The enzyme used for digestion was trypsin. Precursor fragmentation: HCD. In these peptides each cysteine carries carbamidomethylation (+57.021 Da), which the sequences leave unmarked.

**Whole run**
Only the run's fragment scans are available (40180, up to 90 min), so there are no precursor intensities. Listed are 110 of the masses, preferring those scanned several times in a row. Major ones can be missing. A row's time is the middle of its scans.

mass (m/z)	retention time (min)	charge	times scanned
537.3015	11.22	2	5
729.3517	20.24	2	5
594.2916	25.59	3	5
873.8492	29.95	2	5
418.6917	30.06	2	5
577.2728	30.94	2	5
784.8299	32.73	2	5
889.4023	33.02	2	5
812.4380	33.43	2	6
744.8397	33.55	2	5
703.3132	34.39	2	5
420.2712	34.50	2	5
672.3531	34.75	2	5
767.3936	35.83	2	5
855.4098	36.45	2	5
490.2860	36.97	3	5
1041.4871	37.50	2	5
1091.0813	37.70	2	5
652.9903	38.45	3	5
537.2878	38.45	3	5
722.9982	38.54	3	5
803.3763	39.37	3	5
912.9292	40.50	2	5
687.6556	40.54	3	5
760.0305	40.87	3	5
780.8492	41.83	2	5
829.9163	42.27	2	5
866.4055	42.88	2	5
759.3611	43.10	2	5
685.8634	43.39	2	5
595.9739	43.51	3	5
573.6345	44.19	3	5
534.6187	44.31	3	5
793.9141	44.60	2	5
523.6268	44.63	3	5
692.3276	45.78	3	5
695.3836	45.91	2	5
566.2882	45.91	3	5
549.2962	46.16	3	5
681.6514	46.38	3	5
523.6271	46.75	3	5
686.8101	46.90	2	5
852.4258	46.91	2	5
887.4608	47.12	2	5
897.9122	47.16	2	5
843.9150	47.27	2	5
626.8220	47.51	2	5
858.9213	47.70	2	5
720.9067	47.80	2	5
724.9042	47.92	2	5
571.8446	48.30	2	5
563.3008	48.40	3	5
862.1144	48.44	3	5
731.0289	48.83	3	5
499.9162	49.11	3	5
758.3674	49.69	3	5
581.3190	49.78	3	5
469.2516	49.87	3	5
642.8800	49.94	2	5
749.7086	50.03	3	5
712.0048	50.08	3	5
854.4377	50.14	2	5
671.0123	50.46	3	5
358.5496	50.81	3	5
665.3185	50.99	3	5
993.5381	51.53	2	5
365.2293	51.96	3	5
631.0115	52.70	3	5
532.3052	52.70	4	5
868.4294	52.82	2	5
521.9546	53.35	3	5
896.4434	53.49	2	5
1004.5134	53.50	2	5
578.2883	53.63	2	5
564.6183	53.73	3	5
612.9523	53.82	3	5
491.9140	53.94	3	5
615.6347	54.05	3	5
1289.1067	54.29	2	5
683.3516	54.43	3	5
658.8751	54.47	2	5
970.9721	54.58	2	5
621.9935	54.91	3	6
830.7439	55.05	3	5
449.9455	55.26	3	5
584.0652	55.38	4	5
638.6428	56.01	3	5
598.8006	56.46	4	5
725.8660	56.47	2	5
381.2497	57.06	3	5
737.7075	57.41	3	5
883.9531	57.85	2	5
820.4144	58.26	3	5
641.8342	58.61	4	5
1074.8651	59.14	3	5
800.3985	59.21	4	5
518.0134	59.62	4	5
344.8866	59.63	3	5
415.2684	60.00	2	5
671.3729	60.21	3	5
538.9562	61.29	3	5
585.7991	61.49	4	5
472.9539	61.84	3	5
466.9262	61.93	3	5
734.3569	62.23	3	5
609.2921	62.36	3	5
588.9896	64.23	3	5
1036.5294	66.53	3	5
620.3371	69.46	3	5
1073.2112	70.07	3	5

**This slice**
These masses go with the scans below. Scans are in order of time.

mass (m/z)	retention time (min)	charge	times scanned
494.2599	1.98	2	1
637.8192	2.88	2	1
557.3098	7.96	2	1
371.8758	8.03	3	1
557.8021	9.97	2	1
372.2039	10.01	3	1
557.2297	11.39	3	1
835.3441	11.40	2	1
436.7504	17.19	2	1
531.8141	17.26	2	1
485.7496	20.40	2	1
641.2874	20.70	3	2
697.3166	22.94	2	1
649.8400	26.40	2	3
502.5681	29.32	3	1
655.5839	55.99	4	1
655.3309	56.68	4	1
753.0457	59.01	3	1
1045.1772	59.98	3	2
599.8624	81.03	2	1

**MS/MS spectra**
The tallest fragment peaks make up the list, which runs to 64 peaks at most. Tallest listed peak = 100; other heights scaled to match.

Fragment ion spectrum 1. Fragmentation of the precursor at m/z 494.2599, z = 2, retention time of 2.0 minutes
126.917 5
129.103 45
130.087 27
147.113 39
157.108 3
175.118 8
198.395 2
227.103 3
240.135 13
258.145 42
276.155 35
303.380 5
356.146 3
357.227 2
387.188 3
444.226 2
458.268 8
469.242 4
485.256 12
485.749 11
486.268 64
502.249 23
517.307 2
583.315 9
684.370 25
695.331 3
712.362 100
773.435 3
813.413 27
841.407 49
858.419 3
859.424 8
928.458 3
Matches:
1. RLSEPEEK (very strong)
Peak assignments: y1-H2O at 129.103 | y1-NH3 at 130.087 | y1 at 147.113 | internal-EP at 227.103 | y2-H2O at 258.145 | y2 at 276.155 | internal-EPE at 356.146 | b3 at 357.227 | y3-H2O at 387.188 | b4-NH3 at 469.242 | precursor-H2O²⁺ at 485.256 | precursor-NH3²⁺ at 485.749 | b4 at 486.268 | y4 at 502.249 | b5 at 583.315 | a6 at 684.370 | b6-NH3 at 695.331 | b6 at 712.362 | a7 at 813.413 | b7 at 841.407

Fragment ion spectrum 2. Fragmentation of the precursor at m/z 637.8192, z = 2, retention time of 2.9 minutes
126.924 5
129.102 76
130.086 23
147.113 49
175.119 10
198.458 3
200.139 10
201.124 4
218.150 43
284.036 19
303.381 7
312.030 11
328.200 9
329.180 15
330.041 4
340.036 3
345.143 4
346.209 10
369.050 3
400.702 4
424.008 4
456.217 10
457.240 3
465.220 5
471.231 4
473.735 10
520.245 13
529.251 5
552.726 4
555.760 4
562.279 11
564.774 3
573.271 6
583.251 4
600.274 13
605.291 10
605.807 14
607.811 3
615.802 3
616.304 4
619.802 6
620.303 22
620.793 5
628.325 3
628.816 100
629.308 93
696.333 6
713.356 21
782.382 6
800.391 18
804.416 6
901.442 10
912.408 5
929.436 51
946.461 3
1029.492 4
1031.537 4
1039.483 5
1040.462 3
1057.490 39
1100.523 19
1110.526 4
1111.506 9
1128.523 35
Matches:
1. QARDEISEQAK (very strong)
Peak assignments: y1-H2O at 129.102 | y1-NH3 at 130.086 | y1 at 147.113 | y2-H2O at 200.139 | y2-NH3 at 201.124 | y2 at 218.150 | y3-H2O at 328.200 | y3-NH3 at 329.180 | internal-SEQ at 345.143 | y3 at 346.209 | b7²⁺ at 400.702 | b8-H2O²⁺ at 456.217 | y4-H2O at 457.240 | b8²⁺ at 465.220 | b4 at 471.231 | b9-H2O²⁺ at 520.245 | b9²⁺ at 529.251 | b10-H2O²⁺ at 555.760 | y5 at 562.279 | b10²⁺ at 564.774 | b5-NH3 at 583.251 | b5 at 600.274 | precursor-H2O²⁺ at 628.816 | precursor-NH3²⁺ at 629.308 | b6-NH3 at 696.333 | b6 at 713.356 | b7-H2O at 782.382 | b7 at 800.391 | y7 at 804.416 | a8 at 901.442 | b8-NH3 at 912.408 | b8 at 929.436 | a9 at 1029.492 | b9-H2O at 1039.483 | b9-NH3 at 1040.462 | b9 at 1057.490 | b10-H2O at 1110.526 | b10-NH3 at 1111.506 | b10 at 1128.523

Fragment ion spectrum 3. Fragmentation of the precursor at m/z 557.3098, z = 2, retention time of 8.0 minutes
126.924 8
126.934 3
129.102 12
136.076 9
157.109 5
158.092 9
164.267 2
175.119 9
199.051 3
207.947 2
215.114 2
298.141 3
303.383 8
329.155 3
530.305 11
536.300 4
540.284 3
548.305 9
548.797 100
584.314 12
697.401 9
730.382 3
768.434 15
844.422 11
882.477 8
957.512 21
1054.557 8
Matches:
1. RLNAELANGR (very strong)
Peak assignments: y1-H2O at 157.109 | y1-NH3 at 158.092 | y1 at 175.119 | y2-NH3 at 215.114 | y3-NH3 at 329.155 | y5 at 530.305 | precursor-H2O²⁺ at 548.305 | precursor-NH3²⁺ at 548.797 | b5 at 584.314 | b6 at 697.401 | y7 at 730.382 | b7 at 768.434 | y8 at 844.422 | b8 at 882.477 | y9 at 957.512

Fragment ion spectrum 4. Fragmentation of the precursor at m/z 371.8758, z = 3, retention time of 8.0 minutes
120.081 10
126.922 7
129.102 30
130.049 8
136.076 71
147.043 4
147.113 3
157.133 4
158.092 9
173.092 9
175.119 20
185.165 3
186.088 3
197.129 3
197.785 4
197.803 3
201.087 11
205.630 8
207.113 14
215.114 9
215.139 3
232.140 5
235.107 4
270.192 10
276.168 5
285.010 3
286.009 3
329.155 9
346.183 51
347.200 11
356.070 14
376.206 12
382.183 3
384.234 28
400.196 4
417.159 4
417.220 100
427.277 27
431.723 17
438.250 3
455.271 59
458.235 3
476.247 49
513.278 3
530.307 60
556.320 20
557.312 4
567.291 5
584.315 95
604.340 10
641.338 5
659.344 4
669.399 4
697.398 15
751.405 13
The same neutral mass as scan 3, in a different charge state and at about the same time. Shared peaks include scan 3's b5, b6, y1 and y5.
Matches:
1. RLNAELANGR (very strong)
Peak assignments: y1-NH3 at 158.092 | internal-AE-CO at 173.092 | y1 at 175.119 | internal-NA at 186.088 | internal-AE at 201.087 | y2-NH3 at 215.114 | y2 at 232.140 | b2 at 270.192 | y3-NH3 at 329.155 | y3 at 346.183 | b7-NH3²⁺ at 376.206 | b3 at 384.234 | y4-NH3 at 400.196 | y4 at 417.220 | a4 at 427.277 | b4-NH3 at 438.250 | b4 at 455.271 | y5-NH3 at 513.278 | y5 at 530.307 | a5 at 556.320 | precursor²⁺ at 557.312 | b5-NH3 at 567.291 | b5 at 584.315 | y6-H2O at 641.338 | y6 at 659.344 | a6 at 669.399 | b6 at 697.398 | b7-NH3 at 751.405

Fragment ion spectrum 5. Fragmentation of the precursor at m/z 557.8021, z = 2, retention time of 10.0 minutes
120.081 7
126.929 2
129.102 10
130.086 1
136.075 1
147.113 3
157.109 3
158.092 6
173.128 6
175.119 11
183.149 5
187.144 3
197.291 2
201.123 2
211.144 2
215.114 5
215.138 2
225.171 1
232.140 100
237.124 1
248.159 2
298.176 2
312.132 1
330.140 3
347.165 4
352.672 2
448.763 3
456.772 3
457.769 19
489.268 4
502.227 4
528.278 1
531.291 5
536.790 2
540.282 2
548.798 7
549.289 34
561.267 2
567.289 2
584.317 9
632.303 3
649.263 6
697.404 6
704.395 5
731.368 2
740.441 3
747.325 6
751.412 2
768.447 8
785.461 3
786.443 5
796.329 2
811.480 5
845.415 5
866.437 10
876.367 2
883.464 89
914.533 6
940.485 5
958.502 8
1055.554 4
Compared with scan 4, the neutral mass is about 0.98 Da heavier. Recurring here: scan 4's b5, b6, y1 and y2. Moved by the same mass: that scan's y3 to 347.165, y5 to 531.291.
Matches:
1. RLNAELAN[+0.9840]GR (very strong)
Peak assignments: y1-H2O at 157.109 | y1-NH3 at 158.092 | y1 at 175.119 | y2-NH3 at 215.114 | y2 at 232.140 | y3-NH3 at 330.140 | y3 at 347.165 | y5 at 531.291 | precursor-H2O²⁺ at 548.798 | precursor-NH3²⁺ at 549.289 | b5-NH3 at 567.289 | b5 at 584.317 | b6 at 697.404 | y7 at 731.368 | a7 at 740.441 | b7-NH3 at 751.412 | b7 at 768.447 | y8 at 845.415 | b8-NH3 at 866.437 | b8 at 883.464 | b9 at 940.485 | y9 at 958.502

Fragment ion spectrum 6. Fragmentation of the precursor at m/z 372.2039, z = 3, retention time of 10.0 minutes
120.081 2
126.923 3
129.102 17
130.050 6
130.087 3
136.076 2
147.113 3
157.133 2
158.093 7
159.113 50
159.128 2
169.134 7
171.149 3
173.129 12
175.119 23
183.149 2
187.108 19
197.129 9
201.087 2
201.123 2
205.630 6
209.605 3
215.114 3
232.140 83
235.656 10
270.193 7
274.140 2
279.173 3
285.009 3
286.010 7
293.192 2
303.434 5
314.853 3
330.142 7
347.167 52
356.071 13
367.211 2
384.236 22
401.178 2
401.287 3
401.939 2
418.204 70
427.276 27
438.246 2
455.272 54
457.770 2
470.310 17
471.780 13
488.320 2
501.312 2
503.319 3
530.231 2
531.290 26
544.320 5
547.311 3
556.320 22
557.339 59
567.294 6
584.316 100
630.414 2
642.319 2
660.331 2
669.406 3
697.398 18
The same neutral mass as scan 5, at another charge and at about the same time. The peaks in common include that scan's b5, b6, y1, y2, y3 and y5.
Matches:
1. RLNAELAN[+0.9840]GR (very strong)
Peak assignments: y1-NH3 at 158.093 | y1 at 175.119 | internal-AE at 201.087 | y4²⁺ at 209.605 | y2-NH3 at 215.114 | y2 at 232.140 | b2 at 270.193 | y3-NH3 at 330.142 | y3 at 347.167 | b3-NH3 at 367.211 | b3 at 384.236 | y4-NH3 at 401.178 | y4 at 418.204 | a4 at 427.276 | b4-NH3 at 438.246 | b4 at 455.272 | y5 at 531.290 | a5 at 556.320 | b5-NH3 at 567.294 | b5 at 584.316 | y6-H2O at 642.319 | y6 at 660.331 | a6 at 669.406 | b6 at 697.398

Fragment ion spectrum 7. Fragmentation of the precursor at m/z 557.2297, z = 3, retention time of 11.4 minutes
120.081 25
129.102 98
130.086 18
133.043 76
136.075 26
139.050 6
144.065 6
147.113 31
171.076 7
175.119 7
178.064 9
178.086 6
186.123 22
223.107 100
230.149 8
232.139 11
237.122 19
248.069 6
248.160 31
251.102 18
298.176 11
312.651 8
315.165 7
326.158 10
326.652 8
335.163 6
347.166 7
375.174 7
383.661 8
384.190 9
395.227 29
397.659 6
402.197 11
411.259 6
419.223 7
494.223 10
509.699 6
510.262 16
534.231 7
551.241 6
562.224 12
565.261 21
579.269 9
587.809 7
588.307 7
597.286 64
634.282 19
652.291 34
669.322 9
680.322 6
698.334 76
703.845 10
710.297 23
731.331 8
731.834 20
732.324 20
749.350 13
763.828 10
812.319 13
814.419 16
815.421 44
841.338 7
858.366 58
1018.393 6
Matches:
1. SYKDASCCTSDFTK (strong)
Peak assignments: imm F at 120.081 | y1-H2O at 129.102 | y1-NH3 at 130.086 | imm C(cam) at 133.043 | imm Y at 136.075 | y1 at 147.113 | a2 at 223.107 | y2-H2O at 230.149 | internal-SC at 248.069 | y2 at 248.160 | b2 at 251.102 | internal-KDA at 315.165 | b6²⁺ at 326.652 | y3 at 395.227 | b7-H2O²⁺ at 397.659 | internal-KDAS at 402.197 | b4 at 494.223 | y8²⁺ at 509.699 | b5 at 565.261 | y5 at 597.286 | b6-H2O at 634.282 | b6 at 652.291 | y6-H2O at 680.322 | y6 at 698.334 | y12²⁺ at 710.297 | b7 at 812.319 | y7-NH3 at 841.338 | y7 at 858.366 | y8 at 1018.393

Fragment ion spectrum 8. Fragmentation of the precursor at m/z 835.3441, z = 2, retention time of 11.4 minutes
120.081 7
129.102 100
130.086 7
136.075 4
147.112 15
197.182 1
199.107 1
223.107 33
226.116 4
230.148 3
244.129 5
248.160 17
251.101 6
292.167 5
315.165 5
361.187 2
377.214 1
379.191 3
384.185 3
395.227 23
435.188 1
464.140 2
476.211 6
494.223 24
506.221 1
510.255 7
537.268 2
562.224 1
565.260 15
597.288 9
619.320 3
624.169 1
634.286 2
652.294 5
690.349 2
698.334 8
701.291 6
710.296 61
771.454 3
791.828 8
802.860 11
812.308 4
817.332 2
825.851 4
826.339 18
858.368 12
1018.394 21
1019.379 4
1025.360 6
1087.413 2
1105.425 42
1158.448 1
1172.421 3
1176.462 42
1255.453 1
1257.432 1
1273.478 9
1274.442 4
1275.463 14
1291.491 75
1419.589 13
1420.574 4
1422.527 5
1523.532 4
Same neutral mass as scan 7, at another charge and at about the same time. Shared peaks include that scan's y1, y2, y3, y5, y6, y7, y8 and y12²⁺.
Matches:
1. SYKDASCCTSDFTK (very strong)
Peak assignments: imm F at 120.081 | y1-H2O at 129.102 | y1-NH3 at 130.086 | imm Y at 136.075 | y1 at 147.112 | a2 at 223.107 | y2-H2O at 230.148 | internal-KD at 244.129 | y2 at 248.160 | b2 at 251.101 | internal-YK at 292.167 | internal-KDA at 315.165 | b3-H2O at 361.187 | y3-H2O at 377.214 | y3 at 395.227 | b4-H2O at 476.211 | b4 at 494.223 | y4 at 510.255 | a5 at 537.268 | b5 at 565.260 | y5 at 597.288 | b6-H2O at 634.286 | b6 at 652.294 | y6 at 698.334 | y12-H2O²⁺ at 701.291 | y12²⁺ at 710.296 | y13²⁺ at 791.828 | precursor-H2O²⁺ at 826.339 | y7 at 858.368 | y8 at 1018.394 | y9-H2O at 1087.413 | y9 at 1105.425 | y10-H2O at 1158.448 | y10 at 1176.462 | y11-H2O at 1273.478 | b11 at 1275.463 | y11 at 1291.491 | y12 at 1419.589 | b12 at 1422.527

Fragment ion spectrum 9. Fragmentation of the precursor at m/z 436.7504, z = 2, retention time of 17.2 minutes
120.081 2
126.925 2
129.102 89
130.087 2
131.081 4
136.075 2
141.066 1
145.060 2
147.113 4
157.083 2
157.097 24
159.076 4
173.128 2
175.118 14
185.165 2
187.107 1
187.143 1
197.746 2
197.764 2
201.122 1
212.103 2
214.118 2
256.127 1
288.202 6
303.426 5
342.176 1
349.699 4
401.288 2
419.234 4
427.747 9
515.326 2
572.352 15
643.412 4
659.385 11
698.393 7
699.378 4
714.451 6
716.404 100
Matches:
1. GVGSGNILR (very strong)
Peak assignments: a2 at 129.102 | internal-GS at 145.060 | b2 at 157.097 | y1 at 175.118 | b3 at 214.118 | y2 at 288.202 | y7-H2O²⁺ at 349.699 | y3 at 401.288 | precursor-H2O²⁺ at 427.747 | y4 at 515.326 | y5 at 572.352 | y6 at 659.385 | b8 at 698.393 | y7-NH3 at 699.378 | y7 at 716.404

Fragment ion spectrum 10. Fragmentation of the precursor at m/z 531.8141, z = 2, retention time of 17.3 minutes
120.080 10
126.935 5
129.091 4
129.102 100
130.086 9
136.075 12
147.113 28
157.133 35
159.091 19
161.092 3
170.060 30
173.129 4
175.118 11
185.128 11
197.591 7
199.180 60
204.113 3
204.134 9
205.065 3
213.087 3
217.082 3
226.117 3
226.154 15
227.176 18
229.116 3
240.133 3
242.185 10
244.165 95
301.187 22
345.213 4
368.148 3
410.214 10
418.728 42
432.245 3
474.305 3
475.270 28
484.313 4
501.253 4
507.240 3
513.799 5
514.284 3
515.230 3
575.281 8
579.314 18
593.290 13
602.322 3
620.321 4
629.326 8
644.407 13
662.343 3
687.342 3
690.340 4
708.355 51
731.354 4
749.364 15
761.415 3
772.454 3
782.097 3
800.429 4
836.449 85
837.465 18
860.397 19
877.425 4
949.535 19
Matches:
1. ILKEFSTPK (very strong)
Peak assignments: imm F at 120.080 | y1-H2O at 129.102 | y1-NH3 at 130.086 | y1 at 147.113 | a2 at 199.180 | y2-H2O at 226.154 | b2 at 227.176 | internal-LK at 242.185 | y2 at 244.165 | y3 at 345.213 | y7-NH3²⁺ at 410.214 | y7²⁺ at 418.728 | y4 at 432.245 | y8²⁺ at 475.270 | b4 at 484.313 | y5 at 579.314 | y6-H2O at 690.340 | y6 at 708.355 | y7 at 836.449 | y8 at 949.535
Likely interfering peptide: WQELSDASK, charge 2, m/z 532.26; its peaks: y5 at 507.240 | y6 at 620.321 | y7 at 749.364 | y8 at 877.425

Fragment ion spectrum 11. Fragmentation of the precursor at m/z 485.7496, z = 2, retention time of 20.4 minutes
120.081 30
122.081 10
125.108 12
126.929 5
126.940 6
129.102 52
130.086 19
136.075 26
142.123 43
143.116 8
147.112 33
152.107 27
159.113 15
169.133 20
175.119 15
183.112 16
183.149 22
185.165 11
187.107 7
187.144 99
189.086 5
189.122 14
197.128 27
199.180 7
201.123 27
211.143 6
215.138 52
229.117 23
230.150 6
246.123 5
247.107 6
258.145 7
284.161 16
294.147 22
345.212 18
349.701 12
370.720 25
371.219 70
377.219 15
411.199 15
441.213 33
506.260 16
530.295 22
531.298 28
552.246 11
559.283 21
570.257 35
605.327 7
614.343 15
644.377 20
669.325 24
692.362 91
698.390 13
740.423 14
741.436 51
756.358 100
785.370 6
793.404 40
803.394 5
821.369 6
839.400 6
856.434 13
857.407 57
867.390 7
Matches:
1. LTSVEFM[+15.9949]K (very strong)
Peak assignments: imm F at 120.081 | y1-H2O at 129.102 | y1-NH3 at 130.086 | y1 at 147.112 | a2 at 187.144 | b2-H2O at 197.128 | b2 at 215.138 | y2-CH4SO at 230.150 | b3-H2O at 284.161 | y2 at 294.147 | y3-CH4SO at 377.219 | y3 at 441.213 | y4-CH4SO at 506.260 | y4-H2O at 552.246 | y4 at 570.257 | y5-CH4SO at 605.327 | y5 at 669.325 | y6-CH4SO at 692.362 | y6 at 756.358 | y7-CH4SO at 793.404 | y7-H2O at 839.400 | y7 at 857.407

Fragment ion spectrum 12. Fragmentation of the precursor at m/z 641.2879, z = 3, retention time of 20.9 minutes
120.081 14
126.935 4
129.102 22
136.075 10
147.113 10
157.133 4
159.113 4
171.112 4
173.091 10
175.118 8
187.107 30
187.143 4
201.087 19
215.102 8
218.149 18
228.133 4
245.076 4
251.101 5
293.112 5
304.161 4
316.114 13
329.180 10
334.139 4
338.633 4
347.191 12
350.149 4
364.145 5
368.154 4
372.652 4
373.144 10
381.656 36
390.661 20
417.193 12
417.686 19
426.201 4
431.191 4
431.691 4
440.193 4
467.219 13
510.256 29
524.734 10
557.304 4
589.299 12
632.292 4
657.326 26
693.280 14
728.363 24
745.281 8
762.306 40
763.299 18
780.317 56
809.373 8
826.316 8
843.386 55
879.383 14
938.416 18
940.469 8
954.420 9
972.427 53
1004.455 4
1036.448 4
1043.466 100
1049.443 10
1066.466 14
Matches:
1. DEAAKAAAEDASWQDTDK (weak)
Peak assignments: y1-H2O at 129.102 | y1 at 147.113 | y3-H2O²⁺ at 173.091 | b2 at 245.076 | b3 at 316.114 | y7-H2O²⁺ at 431.191 | y7-H2O²⁺ 13C at 431.691 | y7²⁺ at 440.193 | b7 at 657.326 | b8 at 728.363 | y7 at 879.383 | b10-H2O at 954.420 | b10 at 972.427 | b11 at 1043.466

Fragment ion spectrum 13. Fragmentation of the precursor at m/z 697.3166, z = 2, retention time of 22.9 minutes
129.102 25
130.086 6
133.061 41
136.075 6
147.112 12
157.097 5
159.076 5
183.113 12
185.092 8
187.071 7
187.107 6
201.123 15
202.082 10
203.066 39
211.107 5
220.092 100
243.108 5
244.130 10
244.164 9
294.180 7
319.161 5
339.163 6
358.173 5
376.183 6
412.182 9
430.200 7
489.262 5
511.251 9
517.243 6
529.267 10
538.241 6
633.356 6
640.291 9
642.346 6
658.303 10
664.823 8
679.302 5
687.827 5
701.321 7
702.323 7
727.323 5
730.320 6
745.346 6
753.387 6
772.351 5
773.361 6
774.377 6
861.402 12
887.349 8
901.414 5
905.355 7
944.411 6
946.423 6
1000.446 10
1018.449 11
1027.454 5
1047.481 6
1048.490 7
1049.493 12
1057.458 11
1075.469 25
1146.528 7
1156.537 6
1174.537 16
Matches:
1. EGKDVESCLGVSN (very strong)
Peak assignments: internal-GV-CO at 129.102 | y1 at 133.061 | internal-GV at 157.097 | a2 at 159.076 | b2 at 187.071 | internal-VS at 187.107 | y2-H2O at 202.082 | y2-NH3 at 203.066 | y2 at 220.092 | internal-KD at 244.130 | y3 at 319.161 | y4-H2O at 358.173 | y4 at 376.183 | b4-H2O at 412.182 | y5 at 489.262 | b5-H2O at 511.251 | b10²⁺ at 538.241 | b6-H2O at 640.291 | b6 at 658.303 | b7-H2O at 727.323 | b8-H2O at 887.349 | y9-H2O at 946.423 | b9-H2O at 1000.446 | b9 at 1018.449 | a10 at 1047.481 | b10-H2O at 1057.458 | b10 at 1075.469 | b11-H2O at 1156.537 | b11 at 1174.537

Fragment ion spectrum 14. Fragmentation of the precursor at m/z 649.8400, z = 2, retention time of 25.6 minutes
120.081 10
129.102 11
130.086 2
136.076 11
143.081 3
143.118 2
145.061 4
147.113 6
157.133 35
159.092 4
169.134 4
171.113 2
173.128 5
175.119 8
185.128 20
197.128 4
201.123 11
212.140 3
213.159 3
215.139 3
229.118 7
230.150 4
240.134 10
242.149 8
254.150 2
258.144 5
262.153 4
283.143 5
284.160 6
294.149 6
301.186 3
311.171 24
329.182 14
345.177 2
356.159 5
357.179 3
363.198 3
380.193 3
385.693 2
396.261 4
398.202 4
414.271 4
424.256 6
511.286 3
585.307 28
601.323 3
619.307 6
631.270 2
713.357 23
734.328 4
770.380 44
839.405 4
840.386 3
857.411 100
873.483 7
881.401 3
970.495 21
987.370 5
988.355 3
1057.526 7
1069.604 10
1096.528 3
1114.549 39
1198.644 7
Matches:
1. AIGSISGPN[-17.0265]GVTSR (moderate)
Peak assignments: internal-IG-CO at 143.118 | internal-GS at 145.061 | a2 at 157.133 | internal-IG at 171.113 | internal-SI-CO at 173.128 | y1 at 175.119 | b2 at 185.128 | internal-SI at 201.123 | internal-IGS-H2O at 240.134 | b3 at 242.149 | internal-IGS at 258.144 | y2 at 262.153 | a4 at 301.186 | b4-H2O at 311.171 | b4 at 329.182 | internal-GSIS at 345.177 | y7²⁺ at 357.179 | y3 at 363.198 | y8²⁺ at 385.693 | b5-H2O at 424.256 | b6-H2O at 511.286 | y7 at 713.357 | y8 at 770.380 | y9-H2O at 839.405 | y9-NH3 at 840.386 | y9 at 857.411 | y10 at 970.495 | y11 at 1057.526 | y12-H2O at 1096.528 | y12 at 1114.549

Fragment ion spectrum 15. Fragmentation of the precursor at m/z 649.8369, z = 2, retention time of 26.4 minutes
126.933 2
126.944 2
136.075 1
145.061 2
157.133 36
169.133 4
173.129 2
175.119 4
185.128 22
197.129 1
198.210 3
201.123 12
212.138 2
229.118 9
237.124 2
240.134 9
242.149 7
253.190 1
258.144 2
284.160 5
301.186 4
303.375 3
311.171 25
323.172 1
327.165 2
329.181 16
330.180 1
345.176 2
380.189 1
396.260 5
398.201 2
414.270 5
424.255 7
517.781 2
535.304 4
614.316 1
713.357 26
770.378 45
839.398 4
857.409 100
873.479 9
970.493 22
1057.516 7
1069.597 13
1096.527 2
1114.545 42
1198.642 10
Matches:
1. AIGSISGPN[-17.0265]GVTSR (moderate)
Peak assignments: internal-GS at 145.061 | a2 at 157.133 | internal-SI-CO at 173.129 | y1 at 175.119 | b2 at 185.128 | internal-SI at 201.123 | internal-IGS-H2O at 240.134 | b3 at 242.149 | internal-IGS at 258.144 | a4 at 301.186 | b4-H2O at 311.171 | b4 at 329.181 | internal-GSIS at 345.176 | b5-H2O at 424.255 | y13²⁺ at 614.316 | y7 at 713.357 | y8 at 770.378 | y9-H2O at 839.398 | y9 at 857.409 | y10 at 970.493 | y11 at 1057.516 | y12-H2O at 1096.527 | y12 at 1114.545

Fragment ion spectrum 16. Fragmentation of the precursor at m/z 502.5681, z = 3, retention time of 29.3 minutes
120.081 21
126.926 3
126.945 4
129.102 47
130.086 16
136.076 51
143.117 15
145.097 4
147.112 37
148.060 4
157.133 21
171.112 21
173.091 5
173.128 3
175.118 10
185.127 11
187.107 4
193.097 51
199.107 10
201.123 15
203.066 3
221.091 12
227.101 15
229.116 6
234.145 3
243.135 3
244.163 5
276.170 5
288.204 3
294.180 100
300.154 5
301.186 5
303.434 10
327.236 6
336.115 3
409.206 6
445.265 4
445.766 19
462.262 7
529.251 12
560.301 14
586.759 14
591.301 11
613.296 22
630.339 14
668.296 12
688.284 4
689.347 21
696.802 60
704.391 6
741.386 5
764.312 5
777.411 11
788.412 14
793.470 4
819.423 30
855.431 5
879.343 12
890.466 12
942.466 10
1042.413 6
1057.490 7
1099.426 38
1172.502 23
Matches:
1. IGYDDSNKGFDFK (very strong)
Peak assignments: imm F at 120.081 | y1-H2O at 129.102 | y1-NH3 at 130.086 | imm Y at 136.076 | a2 at 143.117 | y1 at 147.112 | b2 at 171.112 | internal-GY-CO at 193.097 | internal-DS at 203.066 | internal-GY at 221.091 | y2-H2O at 276.170 | y2 at 294.180 | internal-GYD at 336.115 | y3 at 409.206 | y9²⁺ at 529.251 | y10²⁺ at 586.759 | y5 at 613.296 | y11²⁺ at 668.296 | y12-NH3²⁺ at 688.284 | y12²⁺ at 696.802 | y6 at 741.386 | y7 at 855.431 | y8 at 942.466 | y9 at 1057.490 | y10 at 1172.502

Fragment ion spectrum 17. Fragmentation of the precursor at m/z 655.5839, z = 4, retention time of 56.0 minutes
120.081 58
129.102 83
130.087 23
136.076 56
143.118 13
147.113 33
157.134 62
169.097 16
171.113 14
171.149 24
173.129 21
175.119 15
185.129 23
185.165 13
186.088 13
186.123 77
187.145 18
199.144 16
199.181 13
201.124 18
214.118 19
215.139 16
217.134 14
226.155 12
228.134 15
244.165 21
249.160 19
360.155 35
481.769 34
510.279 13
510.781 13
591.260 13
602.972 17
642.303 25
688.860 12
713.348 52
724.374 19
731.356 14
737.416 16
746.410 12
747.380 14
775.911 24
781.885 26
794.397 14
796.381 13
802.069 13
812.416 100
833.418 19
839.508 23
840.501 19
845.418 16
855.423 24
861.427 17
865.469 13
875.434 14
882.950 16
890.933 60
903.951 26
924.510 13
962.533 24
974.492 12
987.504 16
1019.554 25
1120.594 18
Matches:
1. LGPKDSDVPFDAGQATGPGASVEFKK isolated at M+1 (very strong)
Peak assignments: imm F at 120.081 | y1-H2O at 129.102 | y1-NH3 at 130.087 | a2 at 143.118 | y1 at 147.113 | b2 at 171.113 | internal-PFD at 360.155 | y9²⁺ at 481.769 | y10²⁺ at 510.279 | y10²⁺ 13C at 510.781 | y18³⁺ at 602.972 | y14²⁺ at 688.860 | b7 at 713.348 | y15²⁺ at 724.374 | y6 at 737.416 | y16²⁺ at 781.885 | b8-H2O at 794.397 | b8 at 812.416 | y17²⁺ at 855.423 | y8 at 865.469 | y18²⁺ at 903.951 | y9 at 962.533 | y10 at 1019.554 | y11 at 1120.594

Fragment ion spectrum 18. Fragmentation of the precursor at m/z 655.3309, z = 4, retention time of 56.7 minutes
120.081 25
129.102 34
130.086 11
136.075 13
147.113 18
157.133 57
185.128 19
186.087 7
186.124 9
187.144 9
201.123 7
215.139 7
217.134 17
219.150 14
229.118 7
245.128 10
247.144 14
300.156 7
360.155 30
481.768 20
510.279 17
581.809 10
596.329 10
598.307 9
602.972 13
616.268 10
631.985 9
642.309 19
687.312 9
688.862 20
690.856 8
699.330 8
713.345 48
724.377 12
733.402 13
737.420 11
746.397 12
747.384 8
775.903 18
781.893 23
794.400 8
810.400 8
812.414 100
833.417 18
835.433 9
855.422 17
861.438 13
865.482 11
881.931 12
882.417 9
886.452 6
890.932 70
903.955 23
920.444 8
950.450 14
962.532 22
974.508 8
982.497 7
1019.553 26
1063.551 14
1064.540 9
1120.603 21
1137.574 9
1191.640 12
Matches:
1. LGPKDSDVPFDAGQATGPGASVEFKK (very strong)
Peak assignments: imm F at 120.081 | y1-H2O at 129.102 | y1-NH3 at 130.086 | y1 at 147.113 | internal-GQ at 186.087 | internal-VE-CO at 201.123 | internal-PF-CO at 217.134 | internal-VE at 229.118 | internal-PF at 245.128 | b5-H2O²⁺ at 247.144 | internal-PFD at 360.155 | y9²⁺ at 481.768 | y10²⁺ at 510.279 | y18³⁺ at 602.972 | internal-PFDAGQ at 616.268 | internal-PKDSDV at 642.309 | y14²⁺ at 688.862 | b7 at 713.345 | y15²⁺ at 724.377 | y6 at 737.420 | y16²⁺ at 781.893 | b8-H2O at 794.400 | b8 at 812.414 | y17²⁺ at 855.422 | y8 at 865.482 | y18²⁺ at 903.955 | y9 at 962.532 | y10 at 1019.553 | y11 at 1120.603 | y12 at 1191.640

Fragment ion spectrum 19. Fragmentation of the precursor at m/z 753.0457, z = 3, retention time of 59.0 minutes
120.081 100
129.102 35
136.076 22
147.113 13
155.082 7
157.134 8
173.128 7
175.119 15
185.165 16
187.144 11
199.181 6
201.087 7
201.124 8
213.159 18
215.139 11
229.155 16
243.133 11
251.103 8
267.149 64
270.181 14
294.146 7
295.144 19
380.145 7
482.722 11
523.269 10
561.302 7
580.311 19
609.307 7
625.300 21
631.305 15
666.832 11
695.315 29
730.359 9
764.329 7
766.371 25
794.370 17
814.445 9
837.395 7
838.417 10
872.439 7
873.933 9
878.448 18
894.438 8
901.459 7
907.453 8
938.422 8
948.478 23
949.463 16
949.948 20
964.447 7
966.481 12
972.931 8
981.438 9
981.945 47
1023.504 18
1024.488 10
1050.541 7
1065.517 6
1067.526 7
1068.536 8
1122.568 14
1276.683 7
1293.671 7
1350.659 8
Matches:
1. TTTERPVYPFSAIVGQSEM[+15.9949]K (strong)
Peak assignments: imm F at 120.081 | y1-H2O at 129.102 | imm Y at 136.076 | y1 at 147.113 | internal-IVG at 270.181 | y2 at 294.146 | b9²⁺ at 523.269 | y6-CH4SO at 631.305 | b12-H2O²⁺ at 666.832 | y7 at 794.370 | y8 at 907.453 | b8 at 948.478 | y10 at 1065.517 | b12 at 1350.659

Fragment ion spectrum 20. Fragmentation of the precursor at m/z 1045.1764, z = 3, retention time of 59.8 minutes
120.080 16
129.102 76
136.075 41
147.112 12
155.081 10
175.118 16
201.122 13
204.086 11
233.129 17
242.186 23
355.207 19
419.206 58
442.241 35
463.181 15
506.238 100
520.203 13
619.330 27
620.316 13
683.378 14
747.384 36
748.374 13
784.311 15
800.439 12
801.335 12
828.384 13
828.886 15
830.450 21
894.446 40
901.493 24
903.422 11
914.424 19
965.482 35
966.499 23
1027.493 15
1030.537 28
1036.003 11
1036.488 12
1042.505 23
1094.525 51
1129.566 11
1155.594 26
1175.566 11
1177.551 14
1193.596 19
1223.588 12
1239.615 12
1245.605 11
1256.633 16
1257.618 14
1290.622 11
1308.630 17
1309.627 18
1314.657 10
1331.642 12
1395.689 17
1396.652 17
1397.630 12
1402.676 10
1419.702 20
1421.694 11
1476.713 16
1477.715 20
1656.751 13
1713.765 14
Matches:
1. LKPTSQSDNAITYGPYSDVEAFQISPM[+15.9949]R isolated at M+2 (strong)
Peak assignments: imm F at 120.080 | imm Y at 136.075 | internal-GP at 155.081 | y1 at 175.118 | internal-IS at 201.122 | b2 at 242.186 | y3-CH4SO at 355.207 | y3 at 419.206 | y4-CH4SO at 442.241 | internal-PYSD at 463.181 | y4 at 506.238 | y5 at 619.330 | b12-NH3²⁺ at 620.316 | y6-CH4SO at 683.378 | y6 at 747.384 | y14²⁺ at 828.384 | y14²⁺ 13C at 828.886 | y7-CH4SO at 830.450 | y7 at 894.446 | b17-H2O²⁺ at 903.422 | y8 at 965.482 | y18-H2O²⁺ at 1036.488 | b10 at 1042.505 | y9 at 1094.525 | b11 at 1155.594 | y10-H2O at 1175.566 | y10 at 1193.596 | b12-NH3 at 1239.615 | b12 at 1256.633 | y11-H2O at 1290.622 | y11 at 1308.630 | y11 13C at 1309.627 | b26-H2O²⁺ at 1396.652 | b13-NH3 at 1402.676 | b13 at 1419.702 | b14 at 1476.713 | b14 13C at 1477.715

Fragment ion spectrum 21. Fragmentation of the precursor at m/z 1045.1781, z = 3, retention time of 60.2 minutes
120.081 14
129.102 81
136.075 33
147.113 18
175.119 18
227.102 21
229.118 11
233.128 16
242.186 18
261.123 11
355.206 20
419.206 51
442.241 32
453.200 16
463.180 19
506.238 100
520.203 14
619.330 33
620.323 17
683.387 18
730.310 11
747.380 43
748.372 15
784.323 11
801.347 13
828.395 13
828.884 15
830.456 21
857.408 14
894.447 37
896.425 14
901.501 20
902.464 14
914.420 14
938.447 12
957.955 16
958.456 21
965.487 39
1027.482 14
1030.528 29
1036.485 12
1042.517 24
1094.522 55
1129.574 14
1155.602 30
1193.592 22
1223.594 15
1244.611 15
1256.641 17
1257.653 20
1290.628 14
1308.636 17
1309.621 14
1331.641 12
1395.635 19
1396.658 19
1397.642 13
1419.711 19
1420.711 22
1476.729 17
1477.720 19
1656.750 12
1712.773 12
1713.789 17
Matches:
1. LKPTSQSDNAITYGPYSDVEAFQISPM[+15.9949]R isolated at M+2 (strong)
Peak assignments: imm F at 120.081 | imm Y at 136.075 | y1 at 175.119 | internal-VE at 229.118 | internal-PY-CO at 233.128 | b2 at 242.186 | internal-PY at 261.123 | y3-CH4SO at 355.206 | y3 at 419.206 | y4-CH4SO at 442.241 | internal-PYSD at 463.180 | y4 at 506.238 | y5 at 619.330 | b12-NH3²⁺ at 620.323 | y6 at 747.380 | y14²⁺ at 828.395 | y7-CH4SO at 830.456 | y7 at 894.447 | y16²⁺ at 938.447 | y8 at 965.487 | y9-CH4SO at 1030.528 | y18-H2O²⁺ at 1036.485 | b10 at 1042.517 | y9 at 1094.522 | b11 at 1155.602 | y10 at 1193.592 | b12 at 1256.641 | b12 13C at 1257.653 | y11-H2O at 1290.628 | y11 at 1308.636 | y12 at 1395.635 | b26-H2O²⁺ at 1396.658 | b13 at 1419.711 | b13 13C at 1420.711 | b14 at 1476.729 | b14 13C at 1477.720 | y15 at 1712.773 | y15 13C at 1713.789

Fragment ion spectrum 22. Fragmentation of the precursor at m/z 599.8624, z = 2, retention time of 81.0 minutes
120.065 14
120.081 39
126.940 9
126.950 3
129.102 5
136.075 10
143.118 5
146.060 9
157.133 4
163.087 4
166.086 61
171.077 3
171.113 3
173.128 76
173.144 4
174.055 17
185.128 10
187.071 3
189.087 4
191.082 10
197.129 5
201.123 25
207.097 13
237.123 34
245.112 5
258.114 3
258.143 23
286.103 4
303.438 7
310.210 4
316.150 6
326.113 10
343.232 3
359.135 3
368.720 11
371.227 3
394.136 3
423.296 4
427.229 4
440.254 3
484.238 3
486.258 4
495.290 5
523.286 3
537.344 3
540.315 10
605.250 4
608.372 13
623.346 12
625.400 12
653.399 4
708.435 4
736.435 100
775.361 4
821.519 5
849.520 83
Matches:
1. LPVLGGAQIIAF (weak)
2. IPVLGGAQIIAF (weak)
Mass alone cannot separate the I and L versions.
Peak assignments for the leading candidate: imm F at 120.081 | internal-LG-CO at 143.118 | internal-IA-CO at 157.133 | y1 at 166.086 | internal-LG at 171.113 | internal-IA at 185.128 | internal-PV at 197.129 | y2 at 237.123 | b3 at 310.210 | b4 at 423.296 | internal-PVLGGA at 495.290 | b6 at 537.344 | b7 at 608.372 | a8 at 708.435 | b8 at 736.435 | a9 at 821.519 | b9 at 849.520

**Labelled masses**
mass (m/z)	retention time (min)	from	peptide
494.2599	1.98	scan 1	RLSEPEEK
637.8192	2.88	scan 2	QARDEISEQAK
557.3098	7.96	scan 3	RLNAELANGR
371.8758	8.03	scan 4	RLNAELANGR
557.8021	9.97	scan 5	RLNAELAN[+0.9840]GR
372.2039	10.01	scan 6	RLNAELAN[+0.9840]GR
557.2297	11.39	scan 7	SYKDASCCTSDFTK
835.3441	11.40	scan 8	SYKDASCCTSDFTK
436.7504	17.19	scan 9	GVGSGNILR
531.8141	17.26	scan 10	ILKEFSTPK
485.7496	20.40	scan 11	LTSVEFM[+15.9949]K
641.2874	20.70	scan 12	DEAAKAAAEDASWQDTDK (uncertain)
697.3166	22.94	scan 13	EGKDVESCLGVSN
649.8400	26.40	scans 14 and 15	AIGSISGPN[-17.0265]GVTSR (uncertain)
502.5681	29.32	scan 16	IGYDDSNKGFDFK
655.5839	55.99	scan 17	LGPKDSDVPFDAGQATGPGASVEFKK isolated at M+1
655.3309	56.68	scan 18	LGPKDSDVPFDAGQATGPGASVEFKK
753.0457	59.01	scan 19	TTTERPVYPFSAIVGQSEM[+15.9949]K
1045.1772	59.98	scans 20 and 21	LKPTSQSDNAITYGPYSDVEAFQISPM[+15.9949]R isolated at M+2
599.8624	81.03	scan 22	LPVLGGAQIIAF (I or L uncertain)